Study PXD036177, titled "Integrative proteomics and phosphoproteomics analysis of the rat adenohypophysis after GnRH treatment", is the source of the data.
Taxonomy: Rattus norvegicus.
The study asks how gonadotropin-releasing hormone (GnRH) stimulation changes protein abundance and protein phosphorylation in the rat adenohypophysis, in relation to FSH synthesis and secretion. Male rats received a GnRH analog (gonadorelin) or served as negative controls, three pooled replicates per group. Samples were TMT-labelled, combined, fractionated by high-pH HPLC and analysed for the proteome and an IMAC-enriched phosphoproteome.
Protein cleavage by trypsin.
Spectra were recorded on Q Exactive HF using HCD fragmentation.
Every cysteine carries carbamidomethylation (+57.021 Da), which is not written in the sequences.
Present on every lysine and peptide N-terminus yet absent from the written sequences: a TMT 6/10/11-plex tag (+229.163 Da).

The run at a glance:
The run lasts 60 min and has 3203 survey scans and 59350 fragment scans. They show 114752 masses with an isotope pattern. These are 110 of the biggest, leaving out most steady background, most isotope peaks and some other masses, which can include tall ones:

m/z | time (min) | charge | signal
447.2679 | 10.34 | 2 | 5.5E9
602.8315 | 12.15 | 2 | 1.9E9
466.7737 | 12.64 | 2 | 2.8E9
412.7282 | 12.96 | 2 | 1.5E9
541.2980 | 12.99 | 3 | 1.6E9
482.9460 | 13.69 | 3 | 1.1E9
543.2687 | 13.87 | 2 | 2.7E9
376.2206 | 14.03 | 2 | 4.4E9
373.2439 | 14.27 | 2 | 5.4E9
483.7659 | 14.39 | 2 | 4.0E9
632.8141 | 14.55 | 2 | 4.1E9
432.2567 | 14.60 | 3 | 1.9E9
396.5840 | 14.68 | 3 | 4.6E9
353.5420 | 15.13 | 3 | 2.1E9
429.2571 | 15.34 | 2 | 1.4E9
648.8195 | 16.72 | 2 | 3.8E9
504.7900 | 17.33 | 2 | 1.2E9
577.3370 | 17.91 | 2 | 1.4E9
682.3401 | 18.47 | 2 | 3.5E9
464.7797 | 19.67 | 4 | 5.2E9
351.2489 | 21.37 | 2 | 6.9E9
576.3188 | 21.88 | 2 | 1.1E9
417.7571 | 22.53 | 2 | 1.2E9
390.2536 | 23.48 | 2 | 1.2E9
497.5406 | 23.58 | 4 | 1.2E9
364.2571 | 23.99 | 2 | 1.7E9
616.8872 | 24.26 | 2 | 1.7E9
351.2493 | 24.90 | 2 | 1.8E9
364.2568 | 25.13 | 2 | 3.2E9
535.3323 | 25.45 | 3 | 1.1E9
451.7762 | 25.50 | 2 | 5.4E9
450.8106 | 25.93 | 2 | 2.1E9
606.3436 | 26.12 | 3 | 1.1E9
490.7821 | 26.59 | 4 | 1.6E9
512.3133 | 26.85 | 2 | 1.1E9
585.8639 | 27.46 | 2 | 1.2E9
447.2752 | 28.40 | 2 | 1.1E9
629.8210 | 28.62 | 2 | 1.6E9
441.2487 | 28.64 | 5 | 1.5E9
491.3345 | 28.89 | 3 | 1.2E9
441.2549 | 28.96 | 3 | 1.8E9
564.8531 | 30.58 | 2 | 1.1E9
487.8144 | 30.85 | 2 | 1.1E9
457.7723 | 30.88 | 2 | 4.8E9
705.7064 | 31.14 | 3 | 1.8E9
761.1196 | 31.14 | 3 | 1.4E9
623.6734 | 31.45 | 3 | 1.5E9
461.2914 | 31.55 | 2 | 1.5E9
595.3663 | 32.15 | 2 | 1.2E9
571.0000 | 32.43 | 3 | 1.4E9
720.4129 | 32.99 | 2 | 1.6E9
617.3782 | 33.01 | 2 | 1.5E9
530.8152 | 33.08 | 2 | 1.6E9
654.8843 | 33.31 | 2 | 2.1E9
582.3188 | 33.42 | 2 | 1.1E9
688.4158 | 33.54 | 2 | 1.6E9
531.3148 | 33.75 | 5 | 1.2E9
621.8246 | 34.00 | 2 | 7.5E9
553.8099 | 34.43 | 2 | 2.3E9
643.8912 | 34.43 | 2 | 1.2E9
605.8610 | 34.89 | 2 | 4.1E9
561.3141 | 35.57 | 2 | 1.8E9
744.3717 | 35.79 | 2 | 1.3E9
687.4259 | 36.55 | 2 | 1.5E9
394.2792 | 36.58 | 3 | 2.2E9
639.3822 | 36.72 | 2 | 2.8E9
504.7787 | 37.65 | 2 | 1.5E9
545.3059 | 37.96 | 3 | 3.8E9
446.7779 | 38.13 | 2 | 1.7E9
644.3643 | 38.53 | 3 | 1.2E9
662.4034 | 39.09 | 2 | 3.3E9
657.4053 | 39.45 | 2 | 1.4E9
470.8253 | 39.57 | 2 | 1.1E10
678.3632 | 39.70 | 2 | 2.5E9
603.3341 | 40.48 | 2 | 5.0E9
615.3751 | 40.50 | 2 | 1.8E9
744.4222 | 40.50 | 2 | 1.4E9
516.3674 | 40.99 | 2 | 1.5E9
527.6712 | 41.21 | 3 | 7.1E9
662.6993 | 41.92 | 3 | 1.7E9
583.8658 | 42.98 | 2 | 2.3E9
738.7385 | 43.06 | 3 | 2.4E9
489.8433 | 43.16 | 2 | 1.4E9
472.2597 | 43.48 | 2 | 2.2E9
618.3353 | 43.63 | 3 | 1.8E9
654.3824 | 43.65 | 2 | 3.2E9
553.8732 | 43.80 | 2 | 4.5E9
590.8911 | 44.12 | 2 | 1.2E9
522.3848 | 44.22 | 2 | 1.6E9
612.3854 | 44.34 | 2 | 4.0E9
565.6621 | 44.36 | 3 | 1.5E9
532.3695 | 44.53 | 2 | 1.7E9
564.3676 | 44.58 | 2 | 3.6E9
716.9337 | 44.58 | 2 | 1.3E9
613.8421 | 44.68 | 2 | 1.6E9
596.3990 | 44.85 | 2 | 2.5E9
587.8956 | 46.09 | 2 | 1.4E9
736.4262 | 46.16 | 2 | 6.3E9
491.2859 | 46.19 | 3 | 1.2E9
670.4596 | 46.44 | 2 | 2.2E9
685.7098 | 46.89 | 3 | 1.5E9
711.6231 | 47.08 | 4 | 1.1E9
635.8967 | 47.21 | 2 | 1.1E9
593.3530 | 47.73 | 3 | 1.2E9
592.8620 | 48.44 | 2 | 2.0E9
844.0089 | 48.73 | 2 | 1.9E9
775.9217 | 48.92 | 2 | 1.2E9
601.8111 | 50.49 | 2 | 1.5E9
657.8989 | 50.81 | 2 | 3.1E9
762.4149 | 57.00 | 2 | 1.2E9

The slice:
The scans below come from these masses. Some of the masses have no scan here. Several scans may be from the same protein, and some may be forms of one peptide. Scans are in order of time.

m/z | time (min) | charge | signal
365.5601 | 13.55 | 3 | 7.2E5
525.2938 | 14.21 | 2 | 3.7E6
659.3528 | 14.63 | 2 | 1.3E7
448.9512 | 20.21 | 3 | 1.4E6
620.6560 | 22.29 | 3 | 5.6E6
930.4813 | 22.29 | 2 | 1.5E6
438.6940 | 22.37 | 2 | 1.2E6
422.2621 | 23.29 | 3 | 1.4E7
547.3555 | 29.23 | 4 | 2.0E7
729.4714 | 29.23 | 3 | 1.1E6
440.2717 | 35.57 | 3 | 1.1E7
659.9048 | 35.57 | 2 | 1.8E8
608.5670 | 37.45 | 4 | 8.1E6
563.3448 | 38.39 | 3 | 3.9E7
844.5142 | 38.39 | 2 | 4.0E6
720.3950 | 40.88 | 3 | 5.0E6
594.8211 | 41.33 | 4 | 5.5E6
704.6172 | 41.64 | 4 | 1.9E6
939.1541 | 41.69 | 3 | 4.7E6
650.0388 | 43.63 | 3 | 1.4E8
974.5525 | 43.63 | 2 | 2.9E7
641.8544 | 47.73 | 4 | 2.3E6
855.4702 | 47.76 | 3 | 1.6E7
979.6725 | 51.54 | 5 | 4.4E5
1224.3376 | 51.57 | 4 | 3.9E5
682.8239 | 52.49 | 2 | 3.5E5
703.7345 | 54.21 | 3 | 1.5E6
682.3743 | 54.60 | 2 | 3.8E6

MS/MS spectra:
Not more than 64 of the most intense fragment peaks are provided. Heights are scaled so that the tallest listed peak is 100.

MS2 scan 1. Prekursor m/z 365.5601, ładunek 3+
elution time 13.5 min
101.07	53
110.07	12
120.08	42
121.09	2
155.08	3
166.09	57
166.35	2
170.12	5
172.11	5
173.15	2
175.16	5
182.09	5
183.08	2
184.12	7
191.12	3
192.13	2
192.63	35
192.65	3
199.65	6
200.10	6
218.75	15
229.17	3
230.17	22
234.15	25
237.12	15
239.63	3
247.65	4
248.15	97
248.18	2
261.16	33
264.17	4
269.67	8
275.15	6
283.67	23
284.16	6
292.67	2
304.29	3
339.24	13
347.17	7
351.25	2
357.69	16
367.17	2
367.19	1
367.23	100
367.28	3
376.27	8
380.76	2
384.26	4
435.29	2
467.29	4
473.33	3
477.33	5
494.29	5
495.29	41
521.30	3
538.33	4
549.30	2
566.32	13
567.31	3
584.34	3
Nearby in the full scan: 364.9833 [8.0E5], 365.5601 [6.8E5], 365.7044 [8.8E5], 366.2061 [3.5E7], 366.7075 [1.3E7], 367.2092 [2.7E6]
Peaks accounted for: no ion series assigned
Best match: unknown

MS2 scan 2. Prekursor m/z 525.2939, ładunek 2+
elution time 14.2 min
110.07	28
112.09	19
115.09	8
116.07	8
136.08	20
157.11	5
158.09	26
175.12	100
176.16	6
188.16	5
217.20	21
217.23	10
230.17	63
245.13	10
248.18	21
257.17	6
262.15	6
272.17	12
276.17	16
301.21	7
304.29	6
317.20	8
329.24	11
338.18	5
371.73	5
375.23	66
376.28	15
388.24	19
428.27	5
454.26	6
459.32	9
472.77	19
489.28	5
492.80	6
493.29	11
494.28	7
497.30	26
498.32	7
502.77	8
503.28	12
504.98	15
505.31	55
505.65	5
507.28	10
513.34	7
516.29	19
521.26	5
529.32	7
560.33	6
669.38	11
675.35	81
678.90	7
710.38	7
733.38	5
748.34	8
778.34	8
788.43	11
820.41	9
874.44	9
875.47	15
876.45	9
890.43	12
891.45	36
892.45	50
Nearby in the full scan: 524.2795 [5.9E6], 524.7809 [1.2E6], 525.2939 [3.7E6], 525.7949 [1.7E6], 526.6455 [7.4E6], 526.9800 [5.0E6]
Peaks accounted for: y1 +R = 175.12, y2 +S = 262.15, y3 +L = 375.23, y7 = 733.38, b1 +S = 317.20, b2 +A = 388.24, b3 +T = 489.28, b4 +A = 560.33, b5 +D = 675.35, b6 +L = 788.43, b7 +S = 875.47, y1-H2O = 157.11, y1-NH3 = 158.09, y2-NH3 = 245.13, parent-H2O^2 = 516.29, imm. R-NH3 = 112.09, cleaved tag = 230.17
Best match: SATADLSR
Assignment confidence: 99%
From: Microtubule-associated protein 4 (Map4, Q5M7W5)

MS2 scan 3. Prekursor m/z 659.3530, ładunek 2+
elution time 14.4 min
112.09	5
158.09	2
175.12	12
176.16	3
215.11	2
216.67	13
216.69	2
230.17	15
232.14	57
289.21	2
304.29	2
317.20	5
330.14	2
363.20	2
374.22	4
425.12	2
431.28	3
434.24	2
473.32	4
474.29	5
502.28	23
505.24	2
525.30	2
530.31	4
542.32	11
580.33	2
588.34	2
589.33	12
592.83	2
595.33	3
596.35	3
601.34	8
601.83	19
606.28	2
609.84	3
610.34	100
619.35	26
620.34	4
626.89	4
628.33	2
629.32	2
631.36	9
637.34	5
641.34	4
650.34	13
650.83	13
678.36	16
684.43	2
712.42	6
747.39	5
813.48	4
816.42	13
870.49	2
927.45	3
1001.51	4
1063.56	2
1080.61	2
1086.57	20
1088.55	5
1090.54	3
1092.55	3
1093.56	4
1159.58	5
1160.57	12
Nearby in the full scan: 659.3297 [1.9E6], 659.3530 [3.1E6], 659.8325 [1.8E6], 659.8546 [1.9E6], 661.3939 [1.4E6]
Peaks accounted for: y1 +R = 175.12, y2 +G = 232.14, y5 +GTN(deam) = 505.24, y6 +T = 606.28, y8 +PL = 816.42, y10 +GQ = 1001.51, b1 +S = 317.20, b2 +G = 374.22, b3 +Q = 502.28, b5 +PL = 712.42, b6 +T = 813.48, b7 +G = 870.49, b9 +TN(deam) = 1086.57, y1-NH3 = 158.09, y2-NH3 = 215.11, y3-NH3 = 330.14, y9-NH3 = 927.45, a1 = 289.21, a3 = 474.29, a5 = 684.43, parent-H2O^2 = 650.34, parent-NH3^2 = 650.83, imm. R-NH3 = 112.09, cleaved tag = 230.17
Best match: SGQPLTGTN(deam)GR
Assignment confidence: 99%
From: Myotubularin-related protein 9 (Mtmr9, A6K6G4)

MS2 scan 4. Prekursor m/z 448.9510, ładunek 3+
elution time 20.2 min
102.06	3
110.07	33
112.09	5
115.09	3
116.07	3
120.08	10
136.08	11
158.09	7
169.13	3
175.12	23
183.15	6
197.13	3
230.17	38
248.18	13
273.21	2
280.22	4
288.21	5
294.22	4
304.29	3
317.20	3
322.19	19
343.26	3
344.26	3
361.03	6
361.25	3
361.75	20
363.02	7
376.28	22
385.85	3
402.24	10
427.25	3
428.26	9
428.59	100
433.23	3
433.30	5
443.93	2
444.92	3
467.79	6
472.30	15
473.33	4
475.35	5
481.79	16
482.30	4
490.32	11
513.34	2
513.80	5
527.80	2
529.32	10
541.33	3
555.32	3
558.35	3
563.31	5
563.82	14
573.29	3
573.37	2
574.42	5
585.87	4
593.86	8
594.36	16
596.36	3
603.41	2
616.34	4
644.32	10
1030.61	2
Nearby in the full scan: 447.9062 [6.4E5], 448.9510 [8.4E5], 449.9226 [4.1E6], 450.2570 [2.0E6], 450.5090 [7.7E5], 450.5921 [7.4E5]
Peaks accounted for: y1 +R = 175.12, y2 +L = 288.21, y3 +N = 402.24, b1^2 +K = 294.22, b4^2 +QID = 472.30, b5^2 +N = 529.32, b6^2 +L = 585.87, y1-NH3 = 158.09, imm. R-NH3 = 112.09, cleaved tag = 230.17
Best match: KQIDNLR
Assignment confidence: 90%
From: Trafficking protein particle complex subunit 6B (Trappc6b, D3ZES2)

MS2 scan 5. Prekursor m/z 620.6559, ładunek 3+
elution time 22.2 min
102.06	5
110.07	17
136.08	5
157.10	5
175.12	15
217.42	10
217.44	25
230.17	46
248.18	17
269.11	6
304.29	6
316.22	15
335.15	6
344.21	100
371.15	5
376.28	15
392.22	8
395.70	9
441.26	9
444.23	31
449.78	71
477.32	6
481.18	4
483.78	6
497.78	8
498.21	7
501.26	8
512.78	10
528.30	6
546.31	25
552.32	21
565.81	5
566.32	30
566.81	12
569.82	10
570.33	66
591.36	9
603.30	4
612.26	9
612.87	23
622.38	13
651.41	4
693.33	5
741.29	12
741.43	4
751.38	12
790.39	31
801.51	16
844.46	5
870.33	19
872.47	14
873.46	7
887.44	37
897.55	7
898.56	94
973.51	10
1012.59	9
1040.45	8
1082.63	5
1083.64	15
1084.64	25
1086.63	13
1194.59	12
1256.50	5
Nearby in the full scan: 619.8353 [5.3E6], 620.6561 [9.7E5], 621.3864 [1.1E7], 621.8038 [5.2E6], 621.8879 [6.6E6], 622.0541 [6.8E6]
Peaks accounted for: y1 +R = 175.12, y7 = 693.33, y8 +P = 790.39, y8^2 = 395.70, y9 +P = 887.44, y9^2 = 444.23, b1 +N = 344.21, b3 +TT = 546.31, b7 = 872.47, b8 +T = 973.51, b3-H2O = 528.30, a1 = 316.22, cleaved tag = 230.17
Best match: NTTPTGATPPAGMASTR
Assignment confidence: 90%
From: Microtubule-associated protein 4 (Map4, Q5M7W5)

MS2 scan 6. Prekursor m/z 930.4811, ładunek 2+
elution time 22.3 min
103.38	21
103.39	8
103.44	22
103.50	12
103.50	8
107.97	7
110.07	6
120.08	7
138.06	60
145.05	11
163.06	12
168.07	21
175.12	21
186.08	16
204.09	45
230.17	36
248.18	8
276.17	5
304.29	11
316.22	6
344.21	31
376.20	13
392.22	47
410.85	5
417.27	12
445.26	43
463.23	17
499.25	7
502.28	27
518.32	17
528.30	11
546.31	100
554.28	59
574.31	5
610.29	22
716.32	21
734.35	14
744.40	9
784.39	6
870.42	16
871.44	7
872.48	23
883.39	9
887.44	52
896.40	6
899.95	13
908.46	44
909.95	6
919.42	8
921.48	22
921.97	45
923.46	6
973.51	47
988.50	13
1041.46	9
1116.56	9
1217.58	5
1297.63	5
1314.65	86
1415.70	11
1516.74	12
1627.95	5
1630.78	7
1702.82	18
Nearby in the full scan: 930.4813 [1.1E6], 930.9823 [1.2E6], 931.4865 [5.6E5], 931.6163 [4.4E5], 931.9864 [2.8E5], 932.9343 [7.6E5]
Same neutral mass as scan 5, at another charge and at about the same time. The peaks in common include scan 5's b1, b3, b7, b8, y1 and y9.
Peaks accounted for: y1 +R = 175.12, y2 +T = 276.17, y9 = 887.44, y10 +T = 988.50, y12 +GA = 1116.56, y13 +T = 1217.58, y14 +P = 1314.65, y15 +T = 1415.70, y16 +T = 1516.74, b1 +N = 344.21, b2 +T = 445.26, b3 +T = 546.31, b5 +PT = 744.40, b7 +GA = 872.48, b8 +T = 973.51, y9-NH3 = 870.42, y14-NH3 = 1297.63, b3-H2O = 528.30, b6-NH3 = 784.39, a1 = 316.22, a2 = 417.27, a3 = 518.32, parent-H2O^2 = 921.48, parent-NH3^2 = 921.97, cleaved tag = 230.17
Best match: NTTPTGATPPAGMASTR
Assignment confidence: 99%
From: Microtubule-associated protein 4 (Map4, Q5M7W5)

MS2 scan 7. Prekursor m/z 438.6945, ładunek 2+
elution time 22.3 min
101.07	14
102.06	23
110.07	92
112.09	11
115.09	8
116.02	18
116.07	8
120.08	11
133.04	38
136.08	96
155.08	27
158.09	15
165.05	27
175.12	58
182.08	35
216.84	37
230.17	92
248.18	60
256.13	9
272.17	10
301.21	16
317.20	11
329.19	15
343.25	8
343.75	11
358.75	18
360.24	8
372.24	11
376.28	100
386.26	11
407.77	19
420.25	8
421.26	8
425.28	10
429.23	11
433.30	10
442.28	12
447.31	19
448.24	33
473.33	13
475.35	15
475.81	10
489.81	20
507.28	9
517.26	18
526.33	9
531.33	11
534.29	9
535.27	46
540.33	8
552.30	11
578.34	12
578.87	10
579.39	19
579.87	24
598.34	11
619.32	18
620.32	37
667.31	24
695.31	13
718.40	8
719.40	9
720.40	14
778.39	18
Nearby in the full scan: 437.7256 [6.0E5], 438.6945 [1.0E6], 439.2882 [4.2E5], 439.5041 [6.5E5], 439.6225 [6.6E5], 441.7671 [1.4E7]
Peaks accounted for: no ion series assigned
Best match: no peptide assigned

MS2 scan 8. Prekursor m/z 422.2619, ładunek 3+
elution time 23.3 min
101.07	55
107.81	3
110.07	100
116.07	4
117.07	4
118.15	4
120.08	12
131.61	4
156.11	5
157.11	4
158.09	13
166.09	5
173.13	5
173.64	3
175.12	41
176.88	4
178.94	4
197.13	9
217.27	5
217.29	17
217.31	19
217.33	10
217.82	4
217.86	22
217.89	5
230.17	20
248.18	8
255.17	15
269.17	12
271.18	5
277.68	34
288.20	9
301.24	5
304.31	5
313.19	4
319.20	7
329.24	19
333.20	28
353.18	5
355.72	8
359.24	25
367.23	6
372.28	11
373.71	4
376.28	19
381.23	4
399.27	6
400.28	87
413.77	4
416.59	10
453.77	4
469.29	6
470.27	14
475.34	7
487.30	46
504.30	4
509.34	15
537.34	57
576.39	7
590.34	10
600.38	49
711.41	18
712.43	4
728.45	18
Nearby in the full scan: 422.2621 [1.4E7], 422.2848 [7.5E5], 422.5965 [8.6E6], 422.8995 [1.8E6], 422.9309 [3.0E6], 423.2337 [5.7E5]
Peaks accounted for: y1 +R = 175.12, y2 +L = 288.20, y3 +A = 359.24, y4 +Q = 487.30, y5 +L = 600.38, y6 +Q = 728.45, b1 +V = 329.24, b2 +A = 400.28, b3 +H = 537.34, b3^2 = 269.17, b4^2 +Q = 333.20, b6^2 +LQ = 453.77, y1-H2O = 157.11, y1-NH3 = 158.09, y2-NH3 = 271.18, y4-H2O = 469.29, y4-NH3 = 470.27, y6-NH3 = 711.41, b5-NH3^2 = 381.23, a1 = 301.24, a2 = 372.28, a3 = 509.34, parent-NH3^3 = 416.59, int LQA = 313.19, imm. Q = 101.07, imm. H = 110.07, cleaved tag = 230.17
Best match: VAHQLQALR
Assignment confidence: 99%
From: Chromogranin-A (Chga, P10354)

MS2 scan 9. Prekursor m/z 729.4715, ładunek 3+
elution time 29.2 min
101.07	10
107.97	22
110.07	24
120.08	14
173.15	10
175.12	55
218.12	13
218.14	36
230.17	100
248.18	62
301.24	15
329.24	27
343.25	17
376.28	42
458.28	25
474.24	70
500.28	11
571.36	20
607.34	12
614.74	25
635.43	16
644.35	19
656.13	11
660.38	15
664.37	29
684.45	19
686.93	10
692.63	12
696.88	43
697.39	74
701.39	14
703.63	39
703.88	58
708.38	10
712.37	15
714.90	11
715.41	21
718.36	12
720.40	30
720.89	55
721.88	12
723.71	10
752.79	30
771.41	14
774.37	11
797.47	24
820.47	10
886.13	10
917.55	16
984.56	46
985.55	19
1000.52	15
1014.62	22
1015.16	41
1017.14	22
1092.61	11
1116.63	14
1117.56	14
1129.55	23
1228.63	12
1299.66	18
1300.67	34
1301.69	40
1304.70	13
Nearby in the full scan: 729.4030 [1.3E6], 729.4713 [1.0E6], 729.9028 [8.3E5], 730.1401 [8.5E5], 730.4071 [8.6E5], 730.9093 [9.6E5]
Peaks accounted for: y1 +K = 376.28, y6 = 917.55, y10^3 = 614.74, b2 +DL = 458.28, b5^2 +KPK = 635.43, cleaved tag = 230.17
Best match: DLKPKPITETK
Assignment confidence: 90%
From: Microtubule-associated protein 4 (Map4, Q5M7W5)
Probable second peptide in the scan: VEIIANDQGNR, 2+, precursor 729.40. Ions: y1 = 175.12, y4 = 474.24, b3 = 571.36, b4 = 684.45, b7 = 984.56, y9 = 1000.52

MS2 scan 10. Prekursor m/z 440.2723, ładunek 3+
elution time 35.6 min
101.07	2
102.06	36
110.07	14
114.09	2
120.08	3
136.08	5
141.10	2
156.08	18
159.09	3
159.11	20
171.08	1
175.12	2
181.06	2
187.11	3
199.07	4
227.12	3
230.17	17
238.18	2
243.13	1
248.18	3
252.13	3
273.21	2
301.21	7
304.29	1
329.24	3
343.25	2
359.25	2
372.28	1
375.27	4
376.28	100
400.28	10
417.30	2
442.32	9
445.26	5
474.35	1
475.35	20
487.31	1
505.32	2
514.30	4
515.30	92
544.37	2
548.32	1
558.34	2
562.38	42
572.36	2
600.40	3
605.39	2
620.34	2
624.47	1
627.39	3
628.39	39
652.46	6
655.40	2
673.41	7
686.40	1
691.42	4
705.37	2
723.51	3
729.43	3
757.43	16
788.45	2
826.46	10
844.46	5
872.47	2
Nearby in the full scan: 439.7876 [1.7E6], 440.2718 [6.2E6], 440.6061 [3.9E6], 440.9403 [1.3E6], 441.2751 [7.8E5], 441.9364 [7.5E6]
Peaks accounted for: y1 +K = 376.28, y2 +V = 475.35, y2^2 = 238.18, y3 +S = 562.38, y4 +E = 691.42, b1 +A = 301.21, b2 +V = 400.28, b3 +D = 515.30, b4 +L = 628.39, b5 +E = 757.43, b6 +S = 844.46, y1-NH3 = 359.25, y3-H2O = 544.37, y4-H2O = 673.41, b6-H2O = 826.46, a1 = 273.21, a2 = 372.28, a3 = 487.31, a4 = 600.40, a5 = 729.43, int SV-CO = 159.11, int SV = 187.11, int LE = 243.13, imm. E = 102.06, cleaved tag = 230.17
Best match: AVDLESVK
Assignment confidence: 99%
From: Microtubule-associated protein 4 (Map4, Q5M7W5)

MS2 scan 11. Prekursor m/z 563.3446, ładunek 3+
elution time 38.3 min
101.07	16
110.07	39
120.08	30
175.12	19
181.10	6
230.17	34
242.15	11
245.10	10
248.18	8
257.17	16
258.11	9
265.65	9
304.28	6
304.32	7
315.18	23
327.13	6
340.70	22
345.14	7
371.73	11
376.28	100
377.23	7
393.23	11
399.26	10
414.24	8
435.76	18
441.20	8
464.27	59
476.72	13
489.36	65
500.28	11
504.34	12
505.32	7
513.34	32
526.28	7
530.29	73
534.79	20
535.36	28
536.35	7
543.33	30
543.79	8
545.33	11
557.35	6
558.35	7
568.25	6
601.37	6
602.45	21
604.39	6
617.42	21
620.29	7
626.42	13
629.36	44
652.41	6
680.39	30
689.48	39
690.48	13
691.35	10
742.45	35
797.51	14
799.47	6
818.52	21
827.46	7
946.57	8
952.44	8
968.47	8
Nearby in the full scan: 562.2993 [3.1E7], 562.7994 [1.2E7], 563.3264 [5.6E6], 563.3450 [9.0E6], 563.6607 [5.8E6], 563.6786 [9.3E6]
Peaks accounted for: y1 +K = 376.28, y2 +I = 489.36, y3 +L = 602.45, y4 +S = 689.48, y5 +E = 818.52, b1 +Y = 393.23, b2 +H = 530.29, b2^2 = 265.65, b3 +V = 629.36, b3^2 = 315.18, b4 +L = 742.45, b4^2 = 371.73, b5^2 +Q = 435.76, b6^2 +E = 500.28, b7^2 +S = 543.79, b7-H2O^2 = 534.79, a3 = 601.37, int LQ = 242.15, int QE = 258.11, int QES-H2O = 327.13, int QES = 345.14, imm. Q = 101.07, imm. H = 110.07, cleaved tag = 230.17
Best match: YHVLQESLIK
Assignment confidence: 99%
From: Myotubularin-related protein 9 (Mtmr9, A6K6G4)

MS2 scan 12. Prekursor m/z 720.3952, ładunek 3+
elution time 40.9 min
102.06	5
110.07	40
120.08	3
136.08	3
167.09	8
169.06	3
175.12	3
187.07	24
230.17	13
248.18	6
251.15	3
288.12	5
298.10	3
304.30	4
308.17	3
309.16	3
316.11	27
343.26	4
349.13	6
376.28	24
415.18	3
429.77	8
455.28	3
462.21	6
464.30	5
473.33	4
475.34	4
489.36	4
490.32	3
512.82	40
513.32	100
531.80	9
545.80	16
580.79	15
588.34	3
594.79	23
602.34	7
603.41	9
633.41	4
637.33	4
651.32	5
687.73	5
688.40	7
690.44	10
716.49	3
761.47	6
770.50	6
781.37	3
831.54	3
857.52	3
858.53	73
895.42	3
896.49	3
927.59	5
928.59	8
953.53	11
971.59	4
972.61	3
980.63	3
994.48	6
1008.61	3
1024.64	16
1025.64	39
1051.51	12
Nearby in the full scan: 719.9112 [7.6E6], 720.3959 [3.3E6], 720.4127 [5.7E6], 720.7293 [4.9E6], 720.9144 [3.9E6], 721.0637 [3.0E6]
Peaks accounted for: y1 +K = 376.28, y2 +V = 475.34, y4 +GT = 633.41, y5 +G = 690.44, y6 +A = 761.47, y7 +P = 858.53, y7^2 = 429.77, b5 = 781.37, b6 +N = 895.42, b7 +V = 994.48, b8 +G = 1051.51, b9^2 +H = 594.79, b10^2 +L = 651.32, b3-H3PO4 = 455.28, b8-H3PO4 = 953.53, b9-H3PO4^2 = 545.80, b10-H3PO4^2 = 602.34, parent-H3PO4^3 = 687.73, int GHL = 308.17, imm. H = 110.07, cleaved tag = 230.17
Best match: VGS(ph)LDNVGHLPAGGTVK
Assignment confidence: 90%
From: Microtubule-associated protein 4 (Map4, Q5M7W5)

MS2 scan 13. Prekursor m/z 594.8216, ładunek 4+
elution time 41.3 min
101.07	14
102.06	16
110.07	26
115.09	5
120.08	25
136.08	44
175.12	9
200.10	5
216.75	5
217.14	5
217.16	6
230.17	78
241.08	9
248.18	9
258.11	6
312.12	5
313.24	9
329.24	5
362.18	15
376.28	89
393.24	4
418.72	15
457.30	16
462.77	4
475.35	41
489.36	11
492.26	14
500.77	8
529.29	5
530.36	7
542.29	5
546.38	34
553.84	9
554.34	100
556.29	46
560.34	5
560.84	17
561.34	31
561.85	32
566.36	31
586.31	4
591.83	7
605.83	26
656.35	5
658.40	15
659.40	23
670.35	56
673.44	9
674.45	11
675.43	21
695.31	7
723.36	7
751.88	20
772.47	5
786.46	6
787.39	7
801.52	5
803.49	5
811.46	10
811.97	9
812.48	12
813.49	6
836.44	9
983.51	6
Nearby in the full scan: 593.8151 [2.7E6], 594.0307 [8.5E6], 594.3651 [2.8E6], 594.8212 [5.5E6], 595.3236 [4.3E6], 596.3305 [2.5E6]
Peaks accounted for: y1 +K = 376.28, y2 +V = 475.35, y3 +A = 546.38, y4 +E = 675.43, y5 +Q = 803.49, b3 +SPD = 529.29, b4 +G = 586.31, b5 +H = 723.36, b5^2 = 362.18, b6 +L = 836.44, b6^2 = 418.72, b7 +F = 983.51, b7^2 = 492.26, b8^2 +Q = 556.29, b9^2 +V = 605.83, b10^2 +E = 670.35, b11^2 +Y = 751.88, b12^2 +A = 787.39, y4-NH3 = 658.40, y5-NH3 = 786.46, y5-H2O^2 = 393.24, int AQ = 200.10, int QE = 258.11, imm. Q = 101.07, imm. E = 102.06, imm. H = 110.07, imm. F = 120.08, imm. Y = 136.08, cleaved tag = 230.17
Best match: SPDGHLFQVEYAQEAVK
Assignment confidence: 99%
From: Proteasome subunit alpha type-7 (Psma7, P48004)

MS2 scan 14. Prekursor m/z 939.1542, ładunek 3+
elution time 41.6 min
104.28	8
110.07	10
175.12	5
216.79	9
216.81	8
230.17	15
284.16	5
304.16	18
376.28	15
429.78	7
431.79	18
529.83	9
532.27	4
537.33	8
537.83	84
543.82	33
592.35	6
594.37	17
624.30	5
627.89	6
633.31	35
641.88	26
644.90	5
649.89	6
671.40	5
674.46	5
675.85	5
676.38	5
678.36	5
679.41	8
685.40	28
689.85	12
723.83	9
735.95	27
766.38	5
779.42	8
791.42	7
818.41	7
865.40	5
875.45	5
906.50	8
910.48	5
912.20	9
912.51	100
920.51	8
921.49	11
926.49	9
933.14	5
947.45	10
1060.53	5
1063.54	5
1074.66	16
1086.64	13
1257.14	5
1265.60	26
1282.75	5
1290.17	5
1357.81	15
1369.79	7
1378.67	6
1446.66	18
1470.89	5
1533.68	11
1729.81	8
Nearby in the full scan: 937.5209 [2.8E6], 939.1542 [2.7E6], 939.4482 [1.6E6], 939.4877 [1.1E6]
Peaks accounted for: y1 +R = 175.12, y2 +E = 304.16, y7 = 818.41, y8 +E = 947.45, y9 +L = 1060.53, y12 +PEC = 1446.66, y12^2 = 723.83, y13 +S = 1533.68, y15 +PV = 1729.81, y15^2 = 865.40, b2 +SK = 674.46, b4^2 +PS = 429.78, b6 +PM = 1086.64, b6^2 = 543.82, b7^2 +P = 592.35, b8 +V = 1282.75, b8^2 = 641.88, b9 +S = 1369.79, b9^2 = 685.40, b13-NH3^2 = 926.49, parent-H2O^3 = 933.14, int PVS = 284.16, cleaved tag = 230.17
Best match: SKPSPMPVSPECLETLQGDER
Assignment confidence: 99%
From: Chromogranin-A (Chga, P10354)

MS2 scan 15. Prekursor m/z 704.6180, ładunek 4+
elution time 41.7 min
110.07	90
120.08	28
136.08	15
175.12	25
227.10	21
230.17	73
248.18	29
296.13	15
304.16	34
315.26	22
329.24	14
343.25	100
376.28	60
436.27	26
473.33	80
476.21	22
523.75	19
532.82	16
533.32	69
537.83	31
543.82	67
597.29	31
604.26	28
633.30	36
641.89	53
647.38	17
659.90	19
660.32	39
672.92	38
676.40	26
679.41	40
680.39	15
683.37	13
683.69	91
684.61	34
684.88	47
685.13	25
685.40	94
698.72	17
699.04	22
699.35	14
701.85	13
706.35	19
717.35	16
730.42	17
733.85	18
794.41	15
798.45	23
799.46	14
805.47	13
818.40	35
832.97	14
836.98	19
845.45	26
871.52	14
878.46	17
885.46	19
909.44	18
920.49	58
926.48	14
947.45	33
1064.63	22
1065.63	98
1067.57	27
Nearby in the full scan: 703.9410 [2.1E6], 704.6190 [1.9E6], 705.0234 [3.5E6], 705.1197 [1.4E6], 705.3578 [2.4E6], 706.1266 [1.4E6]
The same neutral mass as scan 14, in a different charge state and at about the same time. The peaks in common include that scan's b6^2, b8^2, b9^2, y1, y2, y7 and y8.
Peaks accounted for: y1 +R = 175.12, y2 +E = 304.16, y4 +GD = 476.21, y6 +LQ = 717.35, y7 +T = 818.40, y8 +E = 947.45, b6^2 = 543.82, b8^2 +PV = 641.89, b9^2 +S = 685.40, b11^2 +PE = 798.45, b12^2 +C = 878.46, y6-H2O = 699.35, b9-H2O^2 = 676.40, b13-NH3^2 = 926.48, cleaved tag = 230.17
Best match: SKPSPMPVSPECLETLQGDER
Assignment confidence: 99%
From: Chromogranin-A (Chga, P10354)

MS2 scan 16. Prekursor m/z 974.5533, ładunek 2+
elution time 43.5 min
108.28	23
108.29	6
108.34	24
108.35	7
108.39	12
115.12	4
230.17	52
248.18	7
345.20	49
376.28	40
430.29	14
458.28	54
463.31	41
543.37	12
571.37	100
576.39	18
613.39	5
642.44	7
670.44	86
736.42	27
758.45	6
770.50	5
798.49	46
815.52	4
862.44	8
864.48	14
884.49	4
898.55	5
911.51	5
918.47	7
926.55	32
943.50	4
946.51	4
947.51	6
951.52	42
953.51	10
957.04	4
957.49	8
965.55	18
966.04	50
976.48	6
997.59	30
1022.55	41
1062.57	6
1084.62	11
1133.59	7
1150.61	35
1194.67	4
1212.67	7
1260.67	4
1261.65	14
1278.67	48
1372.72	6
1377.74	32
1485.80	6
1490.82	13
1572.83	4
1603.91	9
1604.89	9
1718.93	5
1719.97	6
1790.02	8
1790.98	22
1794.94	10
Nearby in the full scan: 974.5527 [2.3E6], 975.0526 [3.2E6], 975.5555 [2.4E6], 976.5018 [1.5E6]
Peaks accounted for: y1 +K = 376.28, y2 +S = 463.31, y3 +L = 576.39, y4 +C = 736.42, y5 +Q = 864.48, y6 +S = 951.52, y7 +A = 1022.55, y8 +Q = 1150.61, y9 +Q = 1278.67, y10 +V = 1377.74, y11 +L = 1490.82, y12 +L = 1603.91, b1 +D = 345.20, b2 +L = 458.28, b3 +L = 571.37, b4 +V = 670.44, b5 +Q = 798.49, b6 +Q = 926.55, b7 +A = 997.59, b8 +S = 1084.62, b9 +Q = 1212.67, b10 +C = 1372.72, b11 +L = 1485.80, b12 +S = 1572.83, y8-NH3 = 1133.59, y9-H2O = 1260.67, y9-NH3 = 1261.65, b9-H2O = 1194.67, a2 = 430.29, a3 = 543.37, a4 = 642.44, a6 = 898.55, parent-H2O^2 = 965.55, parent-NH3^2 = 966.04, cleaved tag = 230.17
Best match: DLLVQQASQCLSK
Assignment confidence: 99%
From: Heterogeneous nuclear ribonucleoprotein U-like protein 2 (Hnrnpul2, A6HZV0)

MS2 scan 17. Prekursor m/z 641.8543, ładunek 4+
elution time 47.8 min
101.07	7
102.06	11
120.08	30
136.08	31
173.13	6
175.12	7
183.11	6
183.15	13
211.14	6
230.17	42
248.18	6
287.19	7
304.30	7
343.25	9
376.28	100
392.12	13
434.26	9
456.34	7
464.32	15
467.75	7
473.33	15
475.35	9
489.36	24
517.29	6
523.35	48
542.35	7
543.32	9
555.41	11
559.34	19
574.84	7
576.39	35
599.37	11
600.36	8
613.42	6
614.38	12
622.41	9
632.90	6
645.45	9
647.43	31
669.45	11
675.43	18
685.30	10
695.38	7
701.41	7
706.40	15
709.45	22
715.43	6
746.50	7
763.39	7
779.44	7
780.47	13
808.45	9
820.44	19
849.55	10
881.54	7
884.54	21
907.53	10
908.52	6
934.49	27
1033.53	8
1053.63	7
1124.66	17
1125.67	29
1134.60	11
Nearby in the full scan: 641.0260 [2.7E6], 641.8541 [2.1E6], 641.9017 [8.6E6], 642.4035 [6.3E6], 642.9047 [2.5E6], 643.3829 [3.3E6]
Peaks accounted for: y1 +K = 376.28, y2 +I = 489.36, y3 +S = 576.39, y4 +A = 647.43, y5 +V = 746.50, b3 +VTE = 559.34, b4 +F = 706.40, b5 +N = 820.44, b6 +N = 934.49, b8 +VT = 1134.60, imm. E = 102.06, imm. F = 120.08, cleaved tag = 230.17
Best match: VTEFNNVTPLSEEEVASIK
Assignment confidence: 99%
From: Microtubule-associated protein 4 (Map4, Q5M7W5)
Probable second peptide in the scan: GFGFGLVK, 2+, precursor 641.90. Ions: b2 = 434.26, y2 = 475.35, y4 = 645.45, b6 = 808.45, y6 = 849.55, b7 = 907.53

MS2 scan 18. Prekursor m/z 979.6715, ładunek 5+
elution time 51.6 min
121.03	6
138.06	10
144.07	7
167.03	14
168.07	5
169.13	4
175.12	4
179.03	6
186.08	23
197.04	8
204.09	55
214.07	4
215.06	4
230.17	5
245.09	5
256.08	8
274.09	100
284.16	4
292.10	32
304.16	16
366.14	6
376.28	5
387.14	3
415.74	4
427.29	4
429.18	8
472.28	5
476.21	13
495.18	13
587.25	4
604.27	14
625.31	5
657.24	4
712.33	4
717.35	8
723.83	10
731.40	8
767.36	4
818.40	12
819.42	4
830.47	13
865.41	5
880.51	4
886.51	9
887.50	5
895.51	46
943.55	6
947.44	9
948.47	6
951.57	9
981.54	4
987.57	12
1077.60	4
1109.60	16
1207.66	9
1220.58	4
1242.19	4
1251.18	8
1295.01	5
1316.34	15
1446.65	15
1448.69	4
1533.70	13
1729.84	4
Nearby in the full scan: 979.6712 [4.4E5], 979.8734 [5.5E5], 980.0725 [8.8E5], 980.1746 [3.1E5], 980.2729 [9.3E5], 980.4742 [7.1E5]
Peaks accounted for: y1 +R = 175.12, y2 +E = 304.16, y4 +GD = 476.21, y5 +Q = 604.27, y6 +L = 717.35, y7 +T = 818.40, y8 +E = 947.44, y10 +CL = 1220.58, y12 +PE = 1446.65, y12^2 = 723.83, y13 +S = 1533.70, y13^2 = 767.36, y15^2 +PV = 865.41, y29^2 = 1729.84, b4 = 731.40, b5 +V = 830.47, b6 +I = 943.55, b12^2 = 895.51, b14^2 +PS = 987.57, b16^2 +PM(ox) = 1109.60, b18^2 +PV = 1207.66, b19^2 +S = 1251.18, y5-NH3 = 587.25, b12-H2O^2 = 886.51, b19-H2O^2 = 1242.19, HexNAc fragment oxonium = 138.06, HexNAc fragment oxonium = 144.07, HexNAc-2H2O oxonium = 168.07, HexNAc-H2O oxonium = 186.08, HexNAc oxonium = 204.09, NeuAc-H2O oxonium = 274.09, NeuAc oxonium = 292.10, HexHexNAc oxonium = 366.14, HexHexNAcNeuAc oxonium = 657.24, Y0^3 = 1316.34, int PM(ox) = 245.09, int PVS = 284.16, int PEC = 387.14, int PSPM(ox) = 429.18, int PSPM(ox)PV = 625.31, cleaved tag = 230.17
Best match: CVLEVISDSLSKPSPM(ox)PVSPECLETLQGDER with O-linked sugar of composition HexNAc1Hex1NeuAc2 (+947.323 Da) (unlocalised)
Assignment confidence: 90%
From: Chromogranin-A (Chga, P10354)

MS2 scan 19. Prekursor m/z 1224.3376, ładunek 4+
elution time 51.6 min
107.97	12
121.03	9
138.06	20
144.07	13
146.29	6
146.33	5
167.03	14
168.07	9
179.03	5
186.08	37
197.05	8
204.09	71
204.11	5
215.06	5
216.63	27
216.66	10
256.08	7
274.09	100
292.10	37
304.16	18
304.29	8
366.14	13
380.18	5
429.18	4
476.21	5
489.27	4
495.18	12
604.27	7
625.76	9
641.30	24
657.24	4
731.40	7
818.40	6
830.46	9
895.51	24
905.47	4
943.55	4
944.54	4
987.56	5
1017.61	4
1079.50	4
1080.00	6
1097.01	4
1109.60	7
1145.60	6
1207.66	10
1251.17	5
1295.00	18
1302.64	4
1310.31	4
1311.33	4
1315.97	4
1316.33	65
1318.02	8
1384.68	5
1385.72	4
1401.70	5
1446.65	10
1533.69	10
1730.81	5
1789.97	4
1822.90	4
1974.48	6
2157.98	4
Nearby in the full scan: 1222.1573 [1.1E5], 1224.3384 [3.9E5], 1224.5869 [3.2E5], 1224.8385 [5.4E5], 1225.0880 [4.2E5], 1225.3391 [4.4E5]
Peaks accounted for: y2 +ER = 304.16, y4 +GD = 476.21, y5 +Q = 604.27, y7 +TL = 818.40, y12 = 1446.65, y13 +S = 1533.69, y19 = 2157.98, y19^2 = 1079.50, y23^2 = 1401.70, b2 +CV = 489.27, b4 +LE = 731.40, b5 +V = 830.46, b6 +I = 943.55, b8 +SD = 1145.60, b12^2 = 895.51, b14^2 +PS = 987.56, b16^2 +PM(ox) = 1109.60, b18^2 +PV = 1207.66, b19^2 +S = 1251.17, HexNAc fragment oxonium = 138.06, HexNAc fragment oxonium = 144.07, HexNAc-2H2O oxonium = 168.07, HexNAc-H2O oxonium = 186.08, HexNAc oxonium = 204.09, NeuAc-H2O oxonium = 274.09, NeuAc oxonium = 292.10, HexHexNAc oxonium = 366.14, HexHexNAcNeuAc oxonium = 657.24, Y0^3 = 1316.33, int PSPM(ox) = 429.18, y19^2 iso1 = 1080.00
Best match: CVLEVISDSLSKPSPM(ox)PVSPECLETLQGDER and O-linked sugar of composition HexNAc1Hex1NeuAc2 (+947.323 Da), position not fixed by the fragments
Assignment confidence: 90%
From: Chromogranin-A (Chga, P10354)

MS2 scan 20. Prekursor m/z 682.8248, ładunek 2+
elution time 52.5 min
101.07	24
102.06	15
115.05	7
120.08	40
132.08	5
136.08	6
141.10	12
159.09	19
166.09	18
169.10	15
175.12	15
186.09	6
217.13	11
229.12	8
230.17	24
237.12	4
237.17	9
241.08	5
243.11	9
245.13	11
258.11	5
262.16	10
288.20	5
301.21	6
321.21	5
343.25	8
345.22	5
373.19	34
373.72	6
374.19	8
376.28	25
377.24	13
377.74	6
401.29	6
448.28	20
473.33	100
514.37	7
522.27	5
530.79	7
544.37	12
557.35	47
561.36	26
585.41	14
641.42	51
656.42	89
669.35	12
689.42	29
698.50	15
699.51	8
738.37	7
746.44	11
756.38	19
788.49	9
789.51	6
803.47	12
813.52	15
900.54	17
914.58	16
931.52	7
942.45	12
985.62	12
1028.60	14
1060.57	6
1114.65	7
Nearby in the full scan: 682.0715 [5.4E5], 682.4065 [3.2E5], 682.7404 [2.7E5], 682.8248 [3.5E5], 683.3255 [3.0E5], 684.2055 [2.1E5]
Peaks accounted for: y1 +F = 166.09, y2 +A = 237.12, b2 +EY = 522.27, b3 +F = 669.35, b4 +S = 756.38, b5 +W = 942.45, b4-H2O = 738.37, imm. E = 102.06, imm. F = 120.08, imm. Y = 136.08, imm. W = 159.09, cleaved tag = 230.17
Best match: EYFSWEGAF
Assignment confidence: 80%
From: Elongation factor 1-gamma (Eef1g, Q68FR6), if the peptide is right

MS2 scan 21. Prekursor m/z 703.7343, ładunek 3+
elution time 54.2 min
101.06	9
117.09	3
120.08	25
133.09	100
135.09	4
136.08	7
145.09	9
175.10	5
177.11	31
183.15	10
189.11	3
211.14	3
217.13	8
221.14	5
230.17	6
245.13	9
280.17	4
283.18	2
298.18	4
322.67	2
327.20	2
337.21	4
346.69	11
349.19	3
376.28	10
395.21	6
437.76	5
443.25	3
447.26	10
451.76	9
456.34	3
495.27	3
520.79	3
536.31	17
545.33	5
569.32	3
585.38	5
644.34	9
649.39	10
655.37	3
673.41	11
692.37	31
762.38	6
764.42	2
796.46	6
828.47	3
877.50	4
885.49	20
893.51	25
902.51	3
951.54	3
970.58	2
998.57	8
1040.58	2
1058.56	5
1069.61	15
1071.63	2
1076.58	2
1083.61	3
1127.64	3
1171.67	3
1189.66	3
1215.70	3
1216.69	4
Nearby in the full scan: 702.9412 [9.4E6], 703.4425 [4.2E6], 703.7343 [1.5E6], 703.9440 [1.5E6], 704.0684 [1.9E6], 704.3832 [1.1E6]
Peaks accounted for: y1 +K = 376.28, y2 +C = 536.31, y3 +I = 649.39, y4 +F = 796.46, y5 +P = 893.51, y5^2 = 447.26, y6 +F = 1040.58, y6^2 = 520.79, b2 +LL = 456.34, b3 +E = 585.38, b5 +QN(deam) = 828.47, b6 +G = 885.49, b7 +L = 998.57, b8 +A = 1069.61, b9 +F = 1216.69, a7 = 970.58, imm. F = 120.08, cleaved tag = 230.17
Best match: LLEQN(deam)GLAFPFICK
Assignment confidence: 95%
From: Inositol-tetrakisphosphate 1-kinase (Itpk1, A0A0G2K7L4)

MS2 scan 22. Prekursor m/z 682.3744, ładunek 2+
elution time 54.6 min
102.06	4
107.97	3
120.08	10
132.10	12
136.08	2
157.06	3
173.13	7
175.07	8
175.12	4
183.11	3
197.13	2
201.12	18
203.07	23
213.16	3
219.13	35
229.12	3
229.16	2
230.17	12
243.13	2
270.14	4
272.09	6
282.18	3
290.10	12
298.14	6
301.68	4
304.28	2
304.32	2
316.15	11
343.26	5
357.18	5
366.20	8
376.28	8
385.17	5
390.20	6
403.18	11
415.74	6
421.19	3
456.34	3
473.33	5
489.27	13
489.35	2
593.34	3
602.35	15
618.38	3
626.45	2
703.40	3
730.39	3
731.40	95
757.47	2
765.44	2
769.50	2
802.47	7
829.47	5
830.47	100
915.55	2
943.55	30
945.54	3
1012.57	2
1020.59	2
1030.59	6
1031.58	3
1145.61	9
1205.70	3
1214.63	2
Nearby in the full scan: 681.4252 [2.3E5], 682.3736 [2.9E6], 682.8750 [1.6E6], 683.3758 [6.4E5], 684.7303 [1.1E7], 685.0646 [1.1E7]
Peaks accounted for: y1 +L = 132.10, y2 +S = 219.13, y4 +SD = 421.19, b1 +C = 390.20, b2 +V = 489.27, b3 +L = 602.35, b4 +E = 731.40, b5 +V = 830.47, b6 +I = 943.55, b7 +S = 1030.59, b8 +D = 1145.61, y2-H2O = 201.12, y3-H2O = 316.15, y4-H2O = 403.18, b7-H2O = 1012.57, b9-H2O = 1214.63, a4 = 703.40, a5 = 802.47, a6 = 915.55, int SD-CO = 175.07, int SD = 203.07, int VL = 213.16, int EV = 229.12, int LE = 243.13, int SDS-H2O = 272.09, int SDS = 290.10, imm. E = 102.06, cleaved tag = 230.17
Best match: CVLEVISDSL
Assignment confidence: 99%
From: Chromogranin-A (Chga, P10354)

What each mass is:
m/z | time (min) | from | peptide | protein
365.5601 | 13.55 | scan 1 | unknown | -
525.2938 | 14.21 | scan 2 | SATADLSR | Map4
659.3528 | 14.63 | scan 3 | SGQPLTGTN(deam)GR | Mtmr9
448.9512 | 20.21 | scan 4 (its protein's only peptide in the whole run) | KQIDNLR | Trappc6b (rests on one peptide)
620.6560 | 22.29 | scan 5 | NTTPTGATPPAGMASTR | Map4
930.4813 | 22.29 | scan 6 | NTTPTGATPPAGMASTR | Map4
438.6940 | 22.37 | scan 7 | unknown | -
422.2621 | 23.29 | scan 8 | VAHQLQALR | Chga
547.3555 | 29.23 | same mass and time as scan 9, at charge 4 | DLKPKPITETK | Map4
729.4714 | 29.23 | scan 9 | DLKPKPITETK | Map4
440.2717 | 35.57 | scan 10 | AVDLESVK | Map4
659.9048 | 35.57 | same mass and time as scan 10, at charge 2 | AVDLESVK | Map4
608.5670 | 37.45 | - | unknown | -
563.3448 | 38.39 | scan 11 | YHVLQESLIK | Mtmr9
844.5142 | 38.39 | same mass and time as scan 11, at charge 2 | YHVLQESLIK | Mtmr9
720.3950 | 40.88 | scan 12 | VGS(ph)LDNVGHLPAGGTVK | Map4
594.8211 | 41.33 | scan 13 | SPDGHLFQVEYAQEAVK | Psma7
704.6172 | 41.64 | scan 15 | SKPSPMPVSPECLETLQGDER | Chga
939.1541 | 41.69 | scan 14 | SKPSPMPVSPECLETLQGDER | Chga
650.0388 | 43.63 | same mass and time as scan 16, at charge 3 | DLLVQQASQCLSK | Hnrnpul2
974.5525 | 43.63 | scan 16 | DLLVQQASQCLSK | Hnrnpul2
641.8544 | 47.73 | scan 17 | VTEFNNVTPLSEEEVASIK | Map4
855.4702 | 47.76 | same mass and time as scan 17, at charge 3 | VTEFNNVTPLSEEEVASIK | Map4
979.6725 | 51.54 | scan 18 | CVLEVISDSLSKPSPM(ox)PVSPECLETLQGDER plus O-linked sugar of composition HexNAc1Hex1NeuAc2 (+947.323 Da), site not determined | Chga
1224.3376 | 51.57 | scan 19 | CVLEVISDSLSKPSPM(ox)PVSPECLETLQGDER, carrying O-linked sugar of composition HexNAc1Hex1NeuAc2 (+947.323 Da) at an undetermined site | Chga
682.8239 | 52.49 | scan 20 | EYFSWEGAF (uncertain) | Eef1g, if the peptide is right
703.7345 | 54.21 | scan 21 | LLEQN(deam)GLAFPFICK | Itpk1
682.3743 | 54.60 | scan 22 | CVLEVISDSL | Chga

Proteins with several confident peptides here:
- Scans 2, 5, 6, 9, 10, 12 and 17: 6 peptides of Microtubule-associated protein 4 (Map4, Q5M7W5). These scans cover residues 226-233, 499-517, 744-754, 827-834, 846-862 and 976-992 of its 1057 residues.
- Scans 3 and 11: 2 peptides of Myotubularin-related protein 9 (Mtmr9, A6K6G4). These scans cover residues 202-212 and 271-280 of its 549 residues.
- Scans 8, 14, 15, 18, 19 and 22: 4 peptides of Chromogranin-A (Chga, P10354). These scans cover residues 35-65 and 456-464 of its 466 residues.